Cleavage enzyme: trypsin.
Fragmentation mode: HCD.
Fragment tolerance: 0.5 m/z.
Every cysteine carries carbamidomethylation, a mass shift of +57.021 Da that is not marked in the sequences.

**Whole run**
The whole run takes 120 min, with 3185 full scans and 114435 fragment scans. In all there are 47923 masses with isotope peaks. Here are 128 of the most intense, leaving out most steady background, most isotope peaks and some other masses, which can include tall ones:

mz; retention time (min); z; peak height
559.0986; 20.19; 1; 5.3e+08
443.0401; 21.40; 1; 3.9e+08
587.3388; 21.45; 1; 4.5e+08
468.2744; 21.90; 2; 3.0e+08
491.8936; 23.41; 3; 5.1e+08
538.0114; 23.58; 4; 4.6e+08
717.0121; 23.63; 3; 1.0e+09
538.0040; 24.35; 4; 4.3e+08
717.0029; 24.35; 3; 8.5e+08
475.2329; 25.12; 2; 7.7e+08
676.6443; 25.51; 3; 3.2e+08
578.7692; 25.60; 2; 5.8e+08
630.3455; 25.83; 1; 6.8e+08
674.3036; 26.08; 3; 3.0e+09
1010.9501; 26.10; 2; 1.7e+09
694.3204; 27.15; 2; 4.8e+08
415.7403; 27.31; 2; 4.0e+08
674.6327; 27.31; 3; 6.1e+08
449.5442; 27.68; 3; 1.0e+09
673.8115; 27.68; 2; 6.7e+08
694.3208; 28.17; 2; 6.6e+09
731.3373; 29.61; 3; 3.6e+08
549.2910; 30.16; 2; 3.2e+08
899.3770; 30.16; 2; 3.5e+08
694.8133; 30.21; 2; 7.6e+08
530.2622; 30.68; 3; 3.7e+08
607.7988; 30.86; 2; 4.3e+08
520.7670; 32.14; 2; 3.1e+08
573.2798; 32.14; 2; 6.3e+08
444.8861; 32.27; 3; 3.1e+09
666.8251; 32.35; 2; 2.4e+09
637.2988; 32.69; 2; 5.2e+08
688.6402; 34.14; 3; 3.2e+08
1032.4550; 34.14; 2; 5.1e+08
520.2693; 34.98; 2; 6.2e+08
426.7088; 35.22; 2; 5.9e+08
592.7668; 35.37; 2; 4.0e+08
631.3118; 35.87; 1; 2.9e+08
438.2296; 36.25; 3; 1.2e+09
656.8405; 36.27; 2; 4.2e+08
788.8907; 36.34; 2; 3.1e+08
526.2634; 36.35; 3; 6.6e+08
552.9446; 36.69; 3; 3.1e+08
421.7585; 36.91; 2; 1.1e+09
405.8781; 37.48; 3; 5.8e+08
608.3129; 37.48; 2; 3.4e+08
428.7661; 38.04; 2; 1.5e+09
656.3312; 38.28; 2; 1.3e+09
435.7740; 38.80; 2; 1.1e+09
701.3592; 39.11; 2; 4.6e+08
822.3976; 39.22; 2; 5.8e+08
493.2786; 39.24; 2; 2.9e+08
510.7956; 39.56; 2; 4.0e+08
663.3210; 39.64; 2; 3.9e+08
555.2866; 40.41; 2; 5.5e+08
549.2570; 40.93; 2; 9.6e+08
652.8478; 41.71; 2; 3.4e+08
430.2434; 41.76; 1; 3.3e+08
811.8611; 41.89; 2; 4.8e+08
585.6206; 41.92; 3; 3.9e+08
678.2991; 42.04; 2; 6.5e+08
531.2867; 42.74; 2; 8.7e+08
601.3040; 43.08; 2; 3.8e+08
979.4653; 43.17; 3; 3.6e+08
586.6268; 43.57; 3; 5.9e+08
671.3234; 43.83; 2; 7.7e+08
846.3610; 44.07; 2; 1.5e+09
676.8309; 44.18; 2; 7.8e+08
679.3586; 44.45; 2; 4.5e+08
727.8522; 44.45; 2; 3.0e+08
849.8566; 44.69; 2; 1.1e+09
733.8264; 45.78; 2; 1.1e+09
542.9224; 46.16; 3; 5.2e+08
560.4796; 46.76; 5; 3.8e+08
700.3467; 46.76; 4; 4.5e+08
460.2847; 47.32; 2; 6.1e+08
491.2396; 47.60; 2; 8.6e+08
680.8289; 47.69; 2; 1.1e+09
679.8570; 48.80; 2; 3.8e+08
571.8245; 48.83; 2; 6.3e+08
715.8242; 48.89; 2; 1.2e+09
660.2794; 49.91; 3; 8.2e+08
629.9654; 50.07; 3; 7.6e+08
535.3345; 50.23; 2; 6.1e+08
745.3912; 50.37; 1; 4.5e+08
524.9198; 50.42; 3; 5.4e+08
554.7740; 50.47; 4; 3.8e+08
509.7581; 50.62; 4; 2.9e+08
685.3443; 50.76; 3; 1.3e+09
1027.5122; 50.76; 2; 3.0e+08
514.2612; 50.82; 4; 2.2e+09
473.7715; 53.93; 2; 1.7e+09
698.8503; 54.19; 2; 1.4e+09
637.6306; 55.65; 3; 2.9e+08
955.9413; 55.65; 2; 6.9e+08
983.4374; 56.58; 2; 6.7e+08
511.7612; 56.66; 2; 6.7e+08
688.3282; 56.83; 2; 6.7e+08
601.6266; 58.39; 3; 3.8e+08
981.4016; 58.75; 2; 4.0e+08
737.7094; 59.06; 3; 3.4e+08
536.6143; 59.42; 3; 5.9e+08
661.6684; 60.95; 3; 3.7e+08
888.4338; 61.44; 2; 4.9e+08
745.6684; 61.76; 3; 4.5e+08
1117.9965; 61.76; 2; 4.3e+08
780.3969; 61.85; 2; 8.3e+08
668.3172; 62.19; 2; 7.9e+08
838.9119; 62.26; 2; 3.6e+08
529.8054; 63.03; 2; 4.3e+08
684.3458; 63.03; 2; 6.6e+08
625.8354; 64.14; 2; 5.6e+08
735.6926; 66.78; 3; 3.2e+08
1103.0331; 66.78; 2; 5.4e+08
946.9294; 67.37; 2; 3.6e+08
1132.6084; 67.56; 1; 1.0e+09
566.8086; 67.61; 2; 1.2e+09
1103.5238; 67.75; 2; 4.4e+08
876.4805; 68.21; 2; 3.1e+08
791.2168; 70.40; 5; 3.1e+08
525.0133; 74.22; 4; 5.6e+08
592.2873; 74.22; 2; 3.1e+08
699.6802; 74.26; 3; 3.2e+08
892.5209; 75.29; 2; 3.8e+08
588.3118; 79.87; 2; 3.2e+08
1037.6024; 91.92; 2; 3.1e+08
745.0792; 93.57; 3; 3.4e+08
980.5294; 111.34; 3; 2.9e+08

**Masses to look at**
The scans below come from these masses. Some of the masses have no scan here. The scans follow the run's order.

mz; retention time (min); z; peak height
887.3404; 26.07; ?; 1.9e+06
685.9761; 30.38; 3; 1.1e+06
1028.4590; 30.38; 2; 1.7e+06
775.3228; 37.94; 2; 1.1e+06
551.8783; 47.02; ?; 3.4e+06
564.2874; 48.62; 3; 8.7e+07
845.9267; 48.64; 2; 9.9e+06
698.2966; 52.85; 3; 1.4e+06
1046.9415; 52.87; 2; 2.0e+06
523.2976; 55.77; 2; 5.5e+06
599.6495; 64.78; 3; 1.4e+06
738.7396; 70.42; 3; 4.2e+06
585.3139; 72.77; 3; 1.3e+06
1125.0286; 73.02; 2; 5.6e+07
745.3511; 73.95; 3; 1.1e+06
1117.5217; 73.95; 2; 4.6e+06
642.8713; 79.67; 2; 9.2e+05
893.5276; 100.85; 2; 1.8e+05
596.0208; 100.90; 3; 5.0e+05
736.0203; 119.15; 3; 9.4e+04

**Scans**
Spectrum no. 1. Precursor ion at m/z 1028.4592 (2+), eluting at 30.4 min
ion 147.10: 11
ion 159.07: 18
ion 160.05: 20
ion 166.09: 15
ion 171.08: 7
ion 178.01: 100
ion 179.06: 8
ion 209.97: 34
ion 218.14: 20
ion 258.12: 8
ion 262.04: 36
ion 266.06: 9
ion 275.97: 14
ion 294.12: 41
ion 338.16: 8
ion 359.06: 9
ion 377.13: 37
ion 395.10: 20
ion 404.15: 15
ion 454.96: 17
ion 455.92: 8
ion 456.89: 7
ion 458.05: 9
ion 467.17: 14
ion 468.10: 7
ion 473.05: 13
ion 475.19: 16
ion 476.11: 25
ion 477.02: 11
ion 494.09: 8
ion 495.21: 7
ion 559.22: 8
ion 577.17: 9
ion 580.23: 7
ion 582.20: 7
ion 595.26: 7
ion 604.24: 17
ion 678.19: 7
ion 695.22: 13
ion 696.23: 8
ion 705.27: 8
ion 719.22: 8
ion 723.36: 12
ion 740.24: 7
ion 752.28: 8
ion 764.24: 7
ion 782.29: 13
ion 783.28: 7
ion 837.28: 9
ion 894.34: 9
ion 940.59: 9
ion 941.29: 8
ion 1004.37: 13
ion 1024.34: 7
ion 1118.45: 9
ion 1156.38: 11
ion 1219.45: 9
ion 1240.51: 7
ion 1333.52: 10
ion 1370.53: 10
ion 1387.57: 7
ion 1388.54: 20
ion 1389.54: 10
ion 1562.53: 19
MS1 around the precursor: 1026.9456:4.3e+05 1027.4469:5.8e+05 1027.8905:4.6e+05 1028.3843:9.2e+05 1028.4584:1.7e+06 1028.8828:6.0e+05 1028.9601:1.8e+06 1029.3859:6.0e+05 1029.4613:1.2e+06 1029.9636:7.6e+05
Candidate peptides:
1. [Formyl]-HQTVTQNTNGNNDEAWAK (90%)
Peak annotations:
ion	m/z
b2	294.12
b3-H2O	377.13
b4-H2O	476.11
b3	395.10
y2	218.14
y14	1562.53
immonium W	159.07
y5	604.24
y4	475.19
y3	404.15
b1	166.09
b2-H2O	275.97
a6	695.22
y9	1004.37
y14 2+ or b14-H2O 2+	782.29
b6	723.36
b4-H2O iso1	477.02
y1	147.10
y12	1333.52
y11	1219.45
y10	1118.45
b7	837.28
a2	266.06
b5-H2O	577.17
b6-H2O	705.27
y6	719.22
b4	494.09
a9	1024.34
b5	595.26

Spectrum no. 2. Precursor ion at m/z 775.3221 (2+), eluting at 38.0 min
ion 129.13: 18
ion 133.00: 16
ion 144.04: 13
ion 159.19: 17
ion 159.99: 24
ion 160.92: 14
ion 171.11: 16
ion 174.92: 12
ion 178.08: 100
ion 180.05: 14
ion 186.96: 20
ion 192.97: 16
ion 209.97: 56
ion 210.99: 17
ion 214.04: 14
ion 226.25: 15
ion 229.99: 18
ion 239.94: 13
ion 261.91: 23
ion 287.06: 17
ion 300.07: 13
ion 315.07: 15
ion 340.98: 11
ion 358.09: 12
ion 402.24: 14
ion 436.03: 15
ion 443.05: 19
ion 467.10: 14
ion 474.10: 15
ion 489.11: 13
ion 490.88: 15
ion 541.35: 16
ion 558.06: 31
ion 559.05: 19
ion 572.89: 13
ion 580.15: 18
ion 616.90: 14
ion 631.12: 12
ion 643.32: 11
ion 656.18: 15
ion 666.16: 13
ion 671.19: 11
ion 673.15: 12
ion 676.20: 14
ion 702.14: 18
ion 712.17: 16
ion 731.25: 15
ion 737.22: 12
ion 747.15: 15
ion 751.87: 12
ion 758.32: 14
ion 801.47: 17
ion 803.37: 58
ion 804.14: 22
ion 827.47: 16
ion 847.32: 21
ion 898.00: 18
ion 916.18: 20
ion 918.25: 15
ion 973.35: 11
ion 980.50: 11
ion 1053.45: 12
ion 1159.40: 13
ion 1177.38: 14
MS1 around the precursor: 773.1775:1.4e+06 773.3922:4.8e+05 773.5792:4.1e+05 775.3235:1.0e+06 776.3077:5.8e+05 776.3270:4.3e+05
Candidate peptides:
1. CSQSGNLPGCQDNL (60%)
2. anything else (40%)
Peak annotations:
ion	m/z
y7	803.37
b2-H2O	229.99
a1	133.00
b7	747.15
y4	489.11
b3-H2O	358.09

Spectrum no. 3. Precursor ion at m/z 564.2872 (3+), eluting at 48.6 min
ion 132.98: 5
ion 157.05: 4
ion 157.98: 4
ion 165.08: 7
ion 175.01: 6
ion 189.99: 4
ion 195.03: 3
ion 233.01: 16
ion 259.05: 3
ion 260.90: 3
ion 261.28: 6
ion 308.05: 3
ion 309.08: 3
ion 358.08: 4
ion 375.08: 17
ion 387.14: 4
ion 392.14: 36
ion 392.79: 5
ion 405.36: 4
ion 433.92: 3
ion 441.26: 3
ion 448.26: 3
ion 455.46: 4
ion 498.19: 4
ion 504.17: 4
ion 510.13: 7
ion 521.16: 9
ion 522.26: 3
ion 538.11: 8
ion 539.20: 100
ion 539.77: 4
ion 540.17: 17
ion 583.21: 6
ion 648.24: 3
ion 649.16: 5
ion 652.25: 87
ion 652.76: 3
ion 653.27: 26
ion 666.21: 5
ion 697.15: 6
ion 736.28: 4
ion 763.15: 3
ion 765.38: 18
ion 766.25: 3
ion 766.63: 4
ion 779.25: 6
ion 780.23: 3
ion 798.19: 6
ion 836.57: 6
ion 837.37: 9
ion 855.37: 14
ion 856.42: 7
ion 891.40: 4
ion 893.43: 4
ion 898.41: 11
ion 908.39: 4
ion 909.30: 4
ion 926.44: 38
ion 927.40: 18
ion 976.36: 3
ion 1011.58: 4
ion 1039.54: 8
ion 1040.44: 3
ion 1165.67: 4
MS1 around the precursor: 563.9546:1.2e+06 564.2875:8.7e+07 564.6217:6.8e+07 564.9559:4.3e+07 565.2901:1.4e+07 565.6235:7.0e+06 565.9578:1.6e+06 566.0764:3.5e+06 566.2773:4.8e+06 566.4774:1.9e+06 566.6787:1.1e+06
Candidate peptides:
1. FIQHGNTGAILFCGR (99%)
Peak annotations:
ion	m/z
y4	539.20
y5	652.25
b9	926.44
y3	392.14
y6	765.38
b9 iso1	927.40
y3-NH3	375.08
a2	233.01
b8	855.37
a9	898.41
b8-H2O	837.37
y4-H2O	521.16
b10	1039.54
b8 iso1	856.42
y1	175.01
y8	893.43
b9-H2O	908.39
y1-H2O	157.05
y11	1165.67
y6 iso1	766.25
b10 iso1	1040.44

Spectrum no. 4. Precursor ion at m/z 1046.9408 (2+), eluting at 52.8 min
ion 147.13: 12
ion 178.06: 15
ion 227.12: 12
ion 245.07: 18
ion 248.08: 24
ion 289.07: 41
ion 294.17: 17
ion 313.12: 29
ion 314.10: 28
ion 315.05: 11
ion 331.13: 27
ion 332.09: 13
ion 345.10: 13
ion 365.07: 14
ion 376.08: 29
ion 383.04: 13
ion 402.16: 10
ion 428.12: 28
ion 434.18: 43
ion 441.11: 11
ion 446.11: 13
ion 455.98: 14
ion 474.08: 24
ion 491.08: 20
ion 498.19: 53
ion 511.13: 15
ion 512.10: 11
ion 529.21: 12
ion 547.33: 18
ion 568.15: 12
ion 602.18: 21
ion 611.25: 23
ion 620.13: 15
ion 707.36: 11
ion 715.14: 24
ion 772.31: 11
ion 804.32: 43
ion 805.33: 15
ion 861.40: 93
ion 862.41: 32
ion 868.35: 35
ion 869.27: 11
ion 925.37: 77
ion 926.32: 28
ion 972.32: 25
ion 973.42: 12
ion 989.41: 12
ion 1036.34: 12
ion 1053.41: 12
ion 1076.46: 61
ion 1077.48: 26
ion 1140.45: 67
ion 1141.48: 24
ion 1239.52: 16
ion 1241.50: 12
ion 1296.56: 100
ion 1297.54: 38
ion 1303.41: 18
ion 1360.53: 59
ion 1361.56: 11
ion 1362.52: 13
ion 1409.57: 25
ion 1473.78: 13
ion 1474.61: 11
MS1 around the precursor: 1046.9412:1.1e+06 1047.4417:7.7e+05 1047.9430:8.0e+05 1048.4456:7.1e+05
Candidate peptides:
1. EDSCQLGYSQGPCLGM[Oxidation]FK (99%)
Peak annotations:
ion	m/z
y8	925.37
y10	1140.45
y12	1360.53
y4	498.19
y7	868.35
y8 iso1	926.32
b4-H2O	474.08
b6-H2O	715.14
y10 iso1	1141.48
y5	611.25
b5-H2O	602.18
b2	245.07
y11	1303.41
y2	294.17
b5	620.13
b3	332.09
y13	1473.78
y1	147.13
b2-H2O	227.12
y9	1053.41
y12 iso1	1361.56
b7-H2O	772.31
y3	441.11
y7 iso1	869.27
y13 iso1	1474.61

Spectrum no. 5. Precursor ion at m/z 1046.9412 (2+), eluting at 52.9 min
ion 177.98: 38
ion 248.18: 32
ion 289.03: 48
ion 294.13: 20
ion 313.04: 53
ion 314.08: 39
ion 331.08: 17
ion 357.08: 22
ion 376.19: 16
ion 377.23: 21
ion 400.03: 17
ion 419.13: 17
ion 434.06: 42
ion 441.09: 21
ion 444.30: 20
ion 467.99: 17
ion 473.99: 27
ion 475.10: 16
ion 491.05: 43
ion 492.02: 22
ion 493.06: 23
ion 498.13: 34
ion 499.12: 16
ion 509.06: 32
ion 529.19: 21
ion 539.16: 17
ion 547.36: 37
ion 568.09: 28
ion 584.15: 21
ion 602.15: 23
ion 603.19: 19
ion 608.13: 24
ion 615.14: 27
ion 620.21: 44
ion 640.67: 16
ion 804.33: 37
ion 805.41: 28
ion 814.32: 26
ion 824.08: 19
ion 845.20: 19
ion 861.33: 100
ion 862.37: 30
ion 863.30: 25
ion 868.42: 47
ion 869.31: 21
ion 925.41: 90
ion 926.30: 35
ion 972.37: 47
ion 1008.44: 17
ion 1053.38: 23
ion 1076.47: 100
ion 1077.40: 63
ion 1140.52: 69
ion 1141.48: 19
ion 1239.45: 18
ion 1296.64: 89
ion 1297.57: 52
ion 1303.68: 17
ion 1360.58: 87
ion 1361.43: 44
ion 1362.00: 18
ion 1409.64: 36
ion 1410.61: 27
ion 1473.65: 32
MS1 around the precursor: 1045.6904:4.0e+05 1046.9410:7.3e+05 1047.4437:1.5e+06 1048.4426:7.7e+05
Same precursor as scan 4 and at about the same time. Shared peaks include that scan's y4, y7, y8, y9, y10, y11, y12 and y13.
Candidate peptides:
1. EDSCQLGYSQGPCLGM[Oxidation]FK (99%)
Peak annotations:
ion	m/z
y8	925.41
y12	1360.58
y10	1140.52
y7	868.42
y12 iso1	1361.43
b5	620.21
y8 iso1	926.30
y4	498.13
y13	1473.65
b4-H2O	473.99
y9	1053.38
b5-H2O	602.15
y7 iso1	869.31
y3	441.09
y2	294.13
y10 iso1	1141.48
y11	1303.68

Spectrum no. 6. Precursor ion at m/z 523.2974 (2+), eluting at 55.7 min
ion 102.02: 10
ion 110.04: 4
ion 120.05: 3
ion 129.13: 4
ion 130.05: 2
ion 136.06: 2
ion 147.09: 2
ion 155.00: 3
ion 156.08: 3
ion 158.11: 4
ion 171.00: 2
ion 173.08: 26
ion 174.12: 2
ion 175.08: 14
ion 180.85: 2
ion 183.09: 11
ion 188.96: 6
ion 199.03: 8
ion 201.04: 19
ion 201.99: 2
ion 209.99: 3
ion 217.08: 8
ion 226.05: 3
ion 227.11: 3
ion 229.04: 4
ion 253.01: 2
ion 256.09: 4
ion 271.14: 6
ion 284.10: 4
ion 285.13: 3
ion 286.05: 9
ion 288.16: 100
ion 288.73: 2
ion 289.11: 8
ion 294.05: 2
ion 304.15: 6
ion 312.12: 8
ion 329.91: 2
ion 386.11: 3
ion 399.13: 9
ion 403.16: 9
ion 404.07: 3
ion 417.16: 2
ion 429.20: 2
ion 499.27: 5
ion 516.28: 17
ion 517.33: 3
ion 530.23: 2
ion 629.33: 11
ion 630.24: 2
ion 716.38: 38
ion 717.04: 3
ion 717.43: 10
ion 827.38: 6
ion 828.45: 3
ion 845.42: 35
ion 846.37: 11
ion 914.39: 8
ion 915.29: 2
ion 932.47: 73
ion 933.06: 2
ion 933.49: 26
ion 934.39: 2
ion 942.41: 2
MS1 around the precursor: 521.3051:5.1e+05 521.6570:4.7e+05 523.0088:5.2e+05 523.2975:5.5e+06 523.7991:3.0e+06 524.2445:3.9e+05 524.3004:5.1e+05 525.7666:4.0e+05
Candidate peptides:
1. ISESILDLR (99%)
Peak annotations:
ion	m/z
y2	288.16
y8	932.47
y6	716.38
y7	845.42
a2	173.08
b2	201.04
y4	516.28
y1	175.08
b2-H2O	183.09
y7 iso1	846.37
y5	629.33
y3	403.16
b4-H2O	399.13
b3-H2O	312.12
y8-H2O	914.39
y2-NH3	271.14
y7-H2O	827.38
y4-NH3	499.27
y1-NH3	158.11
y3-NH3	386.11
y3 iso1	404.07
y4 iso1	517.33
b4	417.16
y5 iso1	630.24
b5	530.23
y8-H2O iso1	915.29

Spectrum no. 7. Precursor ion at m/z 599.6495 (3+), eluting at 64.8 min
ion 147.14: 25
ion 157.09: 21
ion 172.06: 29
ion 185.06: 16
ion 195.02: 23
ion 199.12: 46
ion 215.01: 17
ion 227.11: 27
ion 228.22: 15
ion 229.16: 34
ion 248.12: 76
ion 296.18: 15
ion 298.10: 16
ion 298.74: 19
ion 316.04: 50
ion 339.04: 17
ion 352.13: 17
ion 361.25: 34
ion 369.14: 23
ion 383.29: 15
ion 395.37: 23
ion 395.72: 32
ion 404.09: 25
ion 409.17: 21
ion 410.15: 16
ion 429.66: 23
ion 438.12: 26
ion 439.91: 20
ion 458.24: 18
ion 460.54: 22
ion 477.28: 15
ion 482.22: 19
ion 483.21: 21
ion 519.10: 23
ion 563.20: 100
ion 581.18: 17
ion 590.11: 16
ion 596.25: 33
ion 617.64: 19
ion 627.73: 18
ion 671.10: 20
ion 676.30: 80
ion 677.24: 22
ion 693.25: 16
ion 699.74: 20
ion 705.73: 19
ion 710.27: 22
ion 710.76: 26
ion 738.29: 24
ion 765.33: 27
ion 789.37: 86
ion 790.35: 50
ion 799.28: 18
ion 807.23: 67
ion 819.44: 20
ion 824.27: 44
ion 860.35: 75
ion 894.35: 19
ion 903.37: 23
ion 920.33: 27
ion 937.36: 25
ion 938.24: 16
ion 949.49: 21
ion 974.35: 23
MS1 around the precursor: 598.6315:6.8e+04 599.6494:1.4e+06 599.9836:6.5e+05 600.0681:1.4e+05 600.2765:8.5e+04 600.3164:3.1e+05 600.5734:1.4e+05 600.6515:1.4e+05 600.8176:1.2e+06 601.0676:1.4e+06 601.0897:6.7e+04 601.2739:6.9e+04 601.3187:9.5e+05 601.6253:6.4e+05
Candidate peptides: unassigned

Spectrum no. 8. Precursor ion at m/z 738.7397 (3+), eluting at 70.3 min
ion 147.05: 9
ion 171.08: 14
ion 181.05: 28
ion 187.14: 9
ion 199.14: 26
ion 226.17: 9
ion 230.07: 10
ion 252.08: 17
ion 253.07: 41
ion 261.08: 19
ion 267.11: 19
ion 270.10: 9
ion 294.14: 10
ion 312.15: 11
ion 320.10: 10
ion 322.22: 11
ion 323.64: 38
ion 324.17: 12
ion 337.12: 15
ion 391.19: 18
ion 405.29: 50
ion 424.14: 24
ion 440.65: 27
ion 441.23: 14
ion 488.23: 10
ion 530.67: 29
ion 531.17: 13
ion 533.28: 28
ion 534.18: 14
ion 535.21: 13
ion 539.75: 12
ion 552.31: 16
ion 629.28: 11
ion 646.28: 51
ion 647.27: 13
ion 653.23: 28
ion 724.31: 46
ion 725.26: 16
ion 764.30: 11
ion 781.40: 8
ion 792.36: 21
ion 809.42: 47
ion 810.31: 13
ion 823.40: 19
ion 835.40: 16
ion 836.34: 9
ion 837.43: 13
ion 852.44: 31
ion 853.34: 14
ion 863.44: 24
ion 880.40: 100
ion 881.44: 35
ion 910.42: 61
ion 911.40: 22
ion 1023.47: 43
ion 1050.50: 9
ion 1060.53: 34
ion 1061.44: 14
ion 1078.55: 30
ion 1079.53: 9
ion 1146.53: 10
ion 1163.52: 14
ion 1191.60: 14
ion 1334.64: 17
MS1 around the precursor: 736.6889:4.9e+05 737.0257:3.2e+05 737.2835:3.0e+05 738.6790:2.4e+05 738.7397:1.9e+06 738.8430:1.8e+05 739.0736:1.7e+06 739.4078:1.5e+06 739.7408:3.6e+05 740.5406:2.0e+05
Candidate peptides:
1. [Carbamyl]-RHPVLYAPTILSVATQYNK (85%)
2. anything else (15%)
Peak annotations:
ion	m/z
b7	880.40
y8	910.42
b5	646.28
b6 2+	405.29
b6	809.42
y6	724.31
y9	1023.47
b5 2+	323.64
b7 iso1	881.44
b9-H2O	1060.53
a7	852.44
b9	1078.55
b4	533.28
y5	653.23
b7 2+	440.65
b7-NH3	863.44
y3	424.14
y8 iso1	911.40
b6-NH3	792.36
y2	261.08
y7	823.40
b4 2+	267.11
y12	1334.64
y4	552.31
y6 iso1	725.26
b2	337.12
b9-H2O iso1	1061.44
b10	1191.60
b6 iso1	810.31
b5 iso1	647.27
b9 2+	539.75
b5-NH3	629.28
b2-NH3	320.10
b9 iso1	1079.53
y1	147.05
b14 2+ or a6	781.40

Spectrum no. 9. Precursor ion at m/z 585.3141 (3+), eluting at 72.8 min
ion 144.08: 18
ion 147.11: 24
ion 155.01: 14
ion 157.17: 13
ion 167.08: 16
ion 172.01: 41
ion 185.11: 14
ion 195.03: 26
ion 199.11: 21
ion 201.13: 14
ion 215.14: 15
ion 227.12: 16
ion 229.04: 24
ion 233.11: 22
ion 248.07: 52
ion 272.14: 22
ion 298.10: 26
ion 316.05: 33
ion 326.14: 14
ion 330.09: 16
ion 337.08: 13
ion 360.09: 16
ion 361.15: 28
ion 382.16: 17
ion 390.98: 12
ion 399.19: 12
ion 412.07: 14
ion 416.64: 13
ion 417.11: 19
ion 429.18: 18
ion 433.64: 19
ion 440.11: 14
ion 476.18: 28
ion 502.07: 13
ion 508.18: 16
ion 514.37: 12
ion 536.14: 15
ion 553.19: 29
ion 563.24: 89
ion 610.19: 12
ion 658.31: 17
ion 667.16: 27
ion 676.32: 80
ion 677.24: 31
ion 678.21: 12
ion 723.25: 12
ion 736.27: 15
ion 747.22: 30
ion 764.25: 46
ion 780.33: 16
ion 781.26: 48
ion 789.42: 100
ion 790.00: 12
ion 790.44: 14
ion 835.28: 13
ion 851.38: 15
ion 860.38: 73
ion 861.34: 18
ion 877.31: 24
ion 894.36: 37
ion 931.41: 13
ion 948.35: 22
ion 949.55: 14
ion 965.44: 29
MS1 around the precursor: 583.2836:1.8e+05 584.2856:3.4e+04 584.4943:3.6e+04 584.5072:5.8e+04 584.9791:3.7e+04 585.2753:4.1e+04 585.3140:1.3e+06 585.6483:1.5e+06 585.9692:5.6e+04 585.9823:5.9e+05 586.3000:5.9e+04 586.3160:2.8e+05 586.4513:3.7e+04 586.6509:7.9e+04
Candidate peptides:
1. NGGLGHMNIALLSDLTK (99%)
Peak annotations:
ion	m/z
y7	789.42
y5	563.24
y6	676.32
y8	860.38
y2	248.07
b8	781.26
b2	172.01
b9	894.36
y6 iso1	677.24
b10	965.44
y4	476.18
y3	361.15
b7	667.16
b3	229.04
y1	147.11
a2	144.08
y8 iso1	861.34
y6-H2O	658.31
b8-H2O 2+ or b5-NH3	382.16
a6	508.18
b6	536.14
a3	201.13
b2-NH3	155.01
b5	399.19

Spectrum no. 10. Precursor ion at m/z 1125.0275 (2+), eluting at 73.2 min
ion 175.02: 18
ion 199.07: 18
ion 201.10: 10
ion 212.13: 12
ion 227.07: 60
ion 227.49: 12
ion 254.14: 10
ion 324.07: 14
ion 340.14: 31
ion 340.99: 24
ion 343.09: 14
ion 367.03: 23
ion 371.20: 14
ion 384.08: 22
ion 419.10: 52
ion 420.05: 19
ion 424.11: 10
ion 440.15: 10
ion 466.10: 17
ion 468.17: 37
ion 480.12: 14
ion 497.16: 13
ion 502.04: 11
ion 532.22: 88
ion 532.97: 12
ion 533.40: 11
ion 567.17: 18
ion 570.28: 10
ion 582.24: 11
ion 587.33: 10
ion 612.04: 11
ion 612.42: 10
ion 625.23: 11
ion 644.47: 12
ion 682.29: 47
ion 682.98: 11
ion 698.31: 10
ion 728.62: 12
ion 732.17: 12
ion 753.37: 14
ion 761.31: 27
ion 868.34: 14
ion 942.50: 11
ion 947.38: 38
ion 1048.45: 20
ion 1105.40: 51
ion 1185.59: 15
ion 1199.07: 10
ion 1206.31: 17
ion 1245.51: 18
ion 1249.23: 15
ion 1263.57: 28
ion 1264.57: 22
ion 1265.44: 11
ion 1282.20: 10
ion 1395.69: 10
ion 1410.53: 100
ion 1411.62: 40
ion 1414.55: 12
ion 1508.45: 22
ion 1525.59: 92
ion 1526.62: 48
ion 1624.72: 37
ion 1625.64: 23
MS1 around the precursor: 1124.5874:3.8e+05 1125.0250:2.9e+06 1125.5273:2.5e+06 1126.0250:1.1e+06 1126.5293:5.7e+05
Candidate peptides: not identified

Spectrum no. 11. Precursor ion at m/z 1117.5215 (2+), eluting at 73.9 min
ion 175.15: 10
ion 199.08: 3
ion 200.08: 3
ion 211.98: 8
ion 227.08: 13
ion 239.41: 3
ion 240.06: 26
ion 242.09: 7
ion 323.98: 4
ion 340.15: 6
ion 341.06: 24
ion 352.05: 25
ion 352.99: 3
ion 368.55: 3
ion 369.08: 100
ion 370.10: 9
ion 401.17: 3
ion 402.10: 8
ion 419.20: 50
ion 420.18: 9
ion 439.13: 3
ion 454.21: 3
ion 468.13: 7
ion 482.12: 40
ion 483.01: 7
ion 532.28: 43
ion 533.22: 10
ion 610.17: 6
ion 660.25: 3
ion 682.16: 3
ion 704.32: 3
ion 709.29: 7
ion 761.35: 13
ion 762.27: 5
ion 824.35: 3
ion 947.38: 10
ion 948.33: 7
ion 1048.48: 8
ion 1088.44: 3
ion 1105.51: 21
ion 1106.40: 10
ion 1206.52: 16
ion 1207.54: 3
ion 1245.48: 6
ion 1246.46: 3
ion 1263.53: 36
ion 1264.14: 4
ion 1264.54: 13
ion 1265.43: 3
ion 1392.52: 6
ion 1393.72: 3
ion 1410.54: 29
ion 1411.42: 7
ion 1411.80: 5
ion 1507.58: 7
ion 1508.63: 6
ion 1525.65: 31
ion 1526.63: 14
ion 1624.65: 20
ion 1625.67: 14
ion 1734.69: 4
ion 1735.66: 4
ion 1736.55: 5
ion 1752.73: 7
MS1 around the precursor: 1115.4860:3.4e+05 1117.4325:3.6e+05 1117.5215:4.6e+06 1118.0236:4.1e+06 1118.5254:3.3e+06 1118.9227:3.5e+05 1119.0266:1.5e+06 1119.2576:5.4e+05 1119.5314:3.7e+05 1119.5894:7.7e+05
Candidate peptides:
1. [Formyl]-NPELQVDFGTGTGEGGDIPFR (90%)
Peak annotations:
ion	m/z
b3	369.08
y3	419.20
y4	532.28
b4	482.12
y13	1263.53
y15	1525.65
y14	1410.54
b2	240.06
b3-NH3	352.05
a3	341.06
y11	1105.51
y16	1624.65
y12	1206.52
y15 iso1	1526.63
y16 iso1	1625.67
y7	761.35
y9	947.38
y4 iso1	533.22
y11 iso1	1106.40
y1	175.15
y3 iso1	420.18
b3 iso1	370.10
a2	211.98
y10	1048.48
y3-NH3	402.10
y15-H2O	1507.58
b6	709.29
y17	1752.73
y14 iso1	1411.42
b4 iso1	483.01
y9 iso1	948.33
y13-H2O	1245.48
y14-H2O	1392.52
b5	610.17
y7 iso1	762.27
y17-H2O	1734.69
a4	454.21
y6	704.32
y3-H2O	401.17
y11-NH3	1088.44
b7	824.35
y14-H2O iso1	1393.72
y12 iso1	1207.54
b3-NH3 iso1	352.99

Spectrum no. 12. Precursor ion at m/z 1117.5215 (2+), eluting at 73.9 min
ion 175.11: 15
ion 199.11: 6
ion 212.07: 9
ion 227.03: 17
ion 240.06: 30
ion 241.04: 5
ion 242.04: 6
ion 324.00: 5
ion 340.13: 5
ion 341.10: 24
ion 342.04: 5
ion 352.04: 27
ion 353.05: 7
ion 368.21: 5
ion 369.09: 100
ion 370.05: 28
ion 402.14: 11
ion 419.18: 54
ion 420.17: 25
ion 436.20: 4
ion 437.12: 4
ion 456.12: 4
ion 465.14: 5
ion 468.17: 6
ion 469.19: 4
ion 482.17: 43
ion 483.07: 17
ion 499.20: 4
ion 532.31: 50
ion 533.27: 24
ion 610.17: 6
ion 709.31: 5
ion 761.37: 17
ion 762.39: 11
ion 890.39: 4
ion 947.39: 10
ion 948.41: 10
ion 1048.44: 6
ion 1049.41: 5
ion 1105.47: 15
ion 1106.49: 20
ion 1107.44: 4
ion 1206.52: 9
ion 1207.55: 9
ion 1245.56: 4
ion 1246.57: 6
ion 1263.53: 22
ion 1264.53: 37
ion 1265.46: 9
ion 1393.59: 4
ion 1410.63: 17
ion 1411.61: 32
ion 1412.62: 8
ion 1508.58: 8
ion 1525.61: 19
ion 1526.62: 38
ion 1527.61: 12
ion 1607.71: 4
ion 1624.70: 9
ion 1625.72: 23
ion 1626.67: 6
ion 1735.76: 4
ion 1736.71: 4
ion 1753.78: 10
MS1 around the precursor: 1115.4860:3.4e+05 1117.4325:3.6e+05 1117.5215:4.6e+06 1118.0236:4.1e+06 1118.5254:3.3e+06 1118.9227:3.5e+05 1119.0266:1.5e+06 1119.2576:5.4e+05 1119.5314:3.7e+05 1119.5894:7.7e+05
The same precursor as scan 11 and at about the same time. The peaks in common include that scan's y9, y10, y11, y12, y13, y14, y15 and y16.
Candidate peptides:
1. [Formyl]-NPELQVDFGTGTGEGGDIPFR (90%)
Peak annotations:
ion	m/z
b3	369.09
y3	419.18
y4	532.31
b4	482.17
b2	240.06
b3 iso1	370.05
b3-NH3	352.04
a3	341.10
y4 iso1	533.27
y13	1263.53
y15	1525.61
y14	1410.63
b4 iso1	483.07
y7	761.37
y1	175.11
y11	1105.47
y3-NH3	402.14
y9	947.39
y16	1624.70
y12	1206.52
a2	212.07
y15-NH3	1508.58
b3-NH3 iso1	353.05
y13-NH3	1246.57
b5	610.17
y10	1048.44
b6	709.31
b4-NH3	465.14
y13-H2O	1245.56
y8	890.39
y17-NH3 iso1	1736.71
y14-NH3	1393.59
y17-NH3	1735.76
y16-NH3	1607.71

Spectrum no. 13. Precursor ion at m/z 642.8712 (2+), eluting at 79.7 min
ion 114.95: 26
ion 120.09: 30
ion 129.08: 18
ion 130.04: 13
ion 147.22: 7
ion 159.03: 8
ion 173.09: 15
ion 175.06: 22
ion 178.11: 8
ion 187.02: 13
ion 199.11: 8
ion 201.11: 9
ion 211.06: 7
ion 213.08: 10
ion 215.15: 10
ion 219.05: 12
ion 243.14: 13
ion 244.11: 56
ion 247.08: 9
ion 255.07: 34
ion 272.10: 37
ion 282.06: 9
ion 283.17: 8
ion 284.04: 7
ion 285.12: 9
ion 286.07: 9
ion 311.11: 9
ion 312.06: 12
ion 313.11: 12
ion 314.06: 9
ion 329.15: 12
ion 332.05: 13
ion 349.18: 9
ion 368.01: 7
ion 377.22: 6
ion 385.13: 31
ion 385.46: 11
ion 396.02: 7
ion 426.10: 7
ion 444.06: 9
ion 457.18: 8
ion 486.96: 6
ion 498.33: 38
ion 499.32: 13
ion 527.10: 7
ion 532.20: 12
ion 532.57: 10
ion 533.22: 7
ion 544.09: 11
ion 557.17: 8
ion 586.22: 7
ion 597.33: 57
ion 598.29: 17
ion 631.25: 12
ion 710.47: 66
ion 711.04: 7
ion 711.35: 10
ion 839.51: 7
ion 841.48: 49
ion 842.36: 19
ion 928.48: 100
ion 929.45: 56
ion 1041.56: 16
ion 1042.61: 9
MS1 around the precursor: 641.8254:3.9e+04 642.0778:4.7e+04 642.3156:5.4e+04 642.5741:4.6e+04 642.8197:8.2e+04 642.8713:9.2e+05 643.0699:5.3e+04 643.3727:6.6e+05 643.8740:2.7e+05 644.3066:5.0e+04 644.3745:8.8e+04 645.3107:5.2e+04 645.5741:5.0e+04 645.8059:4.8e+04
Candidate peptides:
1. GGELSMLVLLPR (99%)
Peak annotations:
ion	m/z
y8	928.48
y6	710.47
y5	597.33
y8 iso1	929.45
b3	244.11
y7	841.48
y4	498.33
y2	272.10
y2-NH3	255.07
y3	385.13
b2	114.95
y1	175.06
y7 iso1	842.36
y5 iso1	598.29
y9	1041.56
y4 iso1	499.32
a4	329.15
b5	444.06
y9 iso1	1042.61
b6-H2O	557.17
b5-H2O	426.10

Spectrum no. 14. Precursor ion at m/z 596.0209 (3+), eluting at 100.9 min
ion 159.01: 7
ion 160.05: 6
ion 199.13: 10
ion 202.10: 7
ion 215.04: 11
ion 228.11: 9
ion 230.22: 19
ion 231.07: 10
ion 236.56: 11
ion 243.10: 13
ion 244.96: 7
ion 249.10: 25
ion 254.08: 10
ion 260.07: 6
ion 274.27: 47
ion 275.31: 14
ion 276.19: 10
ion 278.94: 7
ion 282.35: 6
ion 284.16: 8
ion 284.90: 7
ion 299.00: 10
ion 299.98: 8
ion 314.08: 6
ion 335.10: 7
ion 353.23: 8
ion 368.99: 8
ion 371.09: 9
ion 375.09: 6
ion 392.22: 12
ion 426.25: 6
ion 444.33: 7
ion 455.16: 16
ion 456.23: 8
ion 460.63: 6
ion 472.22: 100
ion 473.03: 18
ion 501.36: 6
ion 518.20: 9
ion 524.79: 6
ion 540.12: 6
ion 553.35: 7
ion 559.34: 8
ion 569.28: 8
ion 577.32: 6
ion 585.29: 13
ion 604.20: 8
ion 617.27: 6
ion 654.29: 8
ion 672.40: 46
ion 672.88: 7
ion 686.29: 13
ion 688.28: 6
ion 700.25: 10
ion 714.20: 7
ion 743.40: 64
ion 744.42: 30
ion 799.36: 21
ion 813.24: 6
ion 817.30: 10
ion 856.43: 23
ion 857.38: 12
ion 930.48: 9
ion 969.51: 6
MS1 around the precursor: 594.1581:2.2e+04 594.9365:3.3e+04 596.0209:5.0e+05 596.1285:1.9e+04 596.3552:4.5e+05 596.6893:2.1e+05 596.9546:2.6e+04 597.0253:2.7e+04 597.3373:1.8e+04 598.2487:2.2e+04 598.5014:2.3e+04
Candidate peptides:
1. LEQFVSILIASIPLSR (99%)
Peak annotations:
ion	m/z
y4	472.22
y7	743.40
y6	672.40
y7 iso1	744.42
y8	856.43
b7-H2O	799.36
y4 iso1	473.03
b6-H2O	686.29
y5	585.29
b2	243.10
y8 iso1	857.38
a2	215.04
y4 2+	236.56
b7	817.30
b8	930.48
b3	371.09
b4	518.20
y6-H2O	654.29
y3	375.09
y9	969.51
b5	617.27

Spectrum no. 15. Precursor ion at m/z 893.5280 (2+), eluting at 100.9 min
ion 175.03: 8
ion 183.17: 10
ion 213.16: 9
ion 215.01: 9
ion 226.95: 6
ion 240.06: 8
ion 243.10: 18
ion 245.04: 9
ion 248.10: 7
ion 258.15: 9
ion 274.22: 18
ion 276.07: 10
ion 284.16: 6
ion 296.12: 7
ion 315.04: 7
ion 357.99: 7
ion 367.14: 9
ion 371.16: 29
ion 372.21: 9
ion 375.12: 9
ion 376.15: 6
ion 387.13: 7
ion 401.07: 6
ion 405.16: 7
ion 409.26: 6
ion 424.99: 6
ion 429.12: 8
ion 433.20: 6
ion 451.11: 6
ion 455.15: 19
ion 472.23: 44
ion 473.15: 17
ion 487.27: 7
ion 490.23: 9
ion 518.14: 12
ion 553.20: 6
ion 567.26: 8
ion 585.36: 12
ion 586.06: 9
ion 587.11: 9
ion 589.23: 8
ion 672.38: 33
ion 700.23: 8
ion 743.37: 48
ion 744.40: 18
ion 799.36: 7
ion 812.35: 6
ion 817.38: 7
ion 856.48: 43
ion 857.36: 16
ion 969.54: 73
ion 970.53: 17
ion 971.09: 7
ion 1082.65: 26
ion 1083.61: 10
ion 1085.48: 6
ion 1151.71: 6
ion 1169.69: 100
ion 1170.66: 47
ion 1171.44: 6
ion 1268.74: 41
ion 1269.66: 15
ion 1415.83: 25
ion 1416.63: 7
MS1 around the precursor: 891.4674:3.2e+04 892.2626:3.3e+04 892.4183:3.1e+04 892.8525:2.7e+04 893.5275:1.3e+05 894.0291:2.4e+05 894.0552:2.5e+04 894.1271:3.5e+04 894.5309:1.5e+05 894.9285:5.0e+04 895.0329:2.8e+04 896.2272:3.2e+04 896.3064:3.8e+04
The same neutral mass as scan 14, in a different charge state and at about the same time. Shared peaks include scan 14's b7, y3, y4, y5, y6, y7, y8 and y9.
Candidate peptides:
1. LEQFVSILIASIPLSR (99%)
Peak annotations:
ion	m/z
y11	1169.69
y9	969.54
y7	743.37
y11 iso1	1170.66
y4	472.23
y8	856.48
y12	1268.74
y6	672.38
b3	371.16
y10	1082.65
y13	1415.83
y4-NH3	455.15
y7 iso1	744.40
b2	243.10
y9 iso1	970.53
y4 iso1	473.15
y8 iso1	857.36
y12 iso1	1269.66
y5	585.36
b4	518.14
y10 iso1	1083.61
b3 iso1	372.21
a4	490.23
y2-NH3	245.04
a2	215.01
y3	375.12
y1	175.03
y5-H2O	567.26
a5	589.23
b7	817.38
b7-H2O	799.36
y11-H2O	1151.71

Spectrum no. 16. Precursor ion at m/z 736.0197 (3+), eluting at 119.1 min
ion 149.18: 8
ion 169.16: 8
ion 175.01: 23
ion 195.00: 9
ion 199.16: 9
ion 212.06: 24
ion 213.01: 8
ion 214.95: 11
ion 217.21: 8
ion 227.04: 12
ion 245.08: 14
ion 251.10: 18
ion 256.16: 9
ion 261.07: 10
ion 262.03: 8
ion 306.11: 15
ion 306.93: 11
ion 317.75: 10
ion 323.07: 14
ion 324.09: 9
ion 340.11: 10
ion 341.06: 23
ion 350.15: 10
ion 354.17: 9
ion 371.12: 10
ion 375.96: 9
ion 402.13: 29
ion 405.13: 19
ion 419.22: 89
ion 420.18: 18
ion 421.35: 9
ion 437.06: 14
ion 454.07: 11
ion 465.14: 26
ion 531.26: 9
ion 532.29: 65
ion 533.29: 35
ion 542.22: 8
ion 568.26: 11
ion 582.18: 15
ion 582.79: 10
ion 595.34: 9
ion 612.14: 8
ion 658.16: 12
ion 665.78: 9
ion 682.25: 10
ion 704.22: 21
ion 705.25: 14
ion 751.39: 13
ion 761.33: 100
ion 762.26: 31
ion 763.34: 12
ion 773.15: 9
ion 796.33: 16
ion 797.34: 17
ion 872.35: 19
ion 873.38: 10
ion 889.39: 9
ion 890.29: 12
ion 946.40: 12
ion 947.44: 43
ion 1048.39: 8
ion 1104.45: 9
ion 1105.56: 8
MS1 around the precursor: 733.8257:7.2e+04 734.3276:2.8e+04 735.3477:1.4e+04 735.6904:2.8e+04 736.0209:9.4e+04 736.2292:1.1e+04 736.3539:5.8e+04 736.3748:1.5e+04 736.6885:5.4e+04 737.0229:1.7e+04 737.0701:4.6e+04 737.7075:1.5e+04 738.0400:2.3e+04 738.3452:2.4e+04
Against scan 11, the neutral mass is about 27.99 Da lighter. The peaks in common include that scan's y1, y3, y4, y6, y7, y9 and y10. Moved by the same mass: scan 11's b2 to 212.06, b3 to 341.06, b5 to 582.18, b7 to 796.33.
Candidate peptides:
1. NPELQVDFGTGTGEGGDIPFR (99%)
Peak annotations:
ion	m/z
y7	761.33
y3	419.22
y4	532.29
y9	947.44
y7 iso1	762.26
y3-NH3	402.13
b2	212.06
b3	341.06
y1	175.01
y6	704.22
y8-H2O	872.35
y3 iso1	420.18
b7	796.33
b5	582.18
b3-H2O	323.07
y8	890.29
b2-NH3	195.00
y10	1048.39
b10-H2O 2+	542.22

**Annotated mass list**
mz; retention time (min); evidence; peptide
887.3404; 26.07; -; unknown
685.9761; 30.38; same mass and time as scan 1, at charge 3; [Formyl]-HQTVTQNTNGNNDEAWAK
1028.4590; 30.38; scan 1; [Formyl]-HQTVTQNTNGNNDEAWAK
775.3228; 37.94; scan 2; CSQSGNLPGCQDNL (uncertain)
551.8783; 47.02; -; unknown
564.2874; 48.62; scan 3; FIQHGNTGAILFCGR
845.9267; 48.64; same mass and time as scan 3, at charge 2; FIQHGNTGAILFCGR
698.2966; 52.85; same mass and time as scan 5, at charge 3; EDSCQLGYSQGPCLGM[Oxidation]FK
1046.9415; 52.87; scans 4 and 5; EDSCQLGYSQGPCLGM[Oxidation]FK
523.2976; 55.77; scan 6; ISESILDLR
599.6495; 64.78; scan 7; unknown
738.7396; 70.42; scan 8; [Carbamyl]-RHPVLYAPTILSVATQYNK
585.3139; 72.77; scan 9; NGGLGHMNIALLSDLTK
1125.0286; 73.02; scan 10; unknown
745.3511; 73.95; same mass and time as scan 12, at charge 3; [Formyl]-NPELQVDFGTGTGEGGDIPFR
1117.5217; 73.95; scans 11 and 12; [Formyl]-NPELQVDFGTGTGEGGDIPFR
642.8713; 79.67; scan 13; GGELSMLVLLPR
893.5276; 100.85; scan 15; LEQFVSILIASIPLSR
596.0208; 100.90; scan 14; LEQFVSILIASIPLSR
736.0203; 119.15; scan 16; NPELQVDFGTGTGEGGDIPFR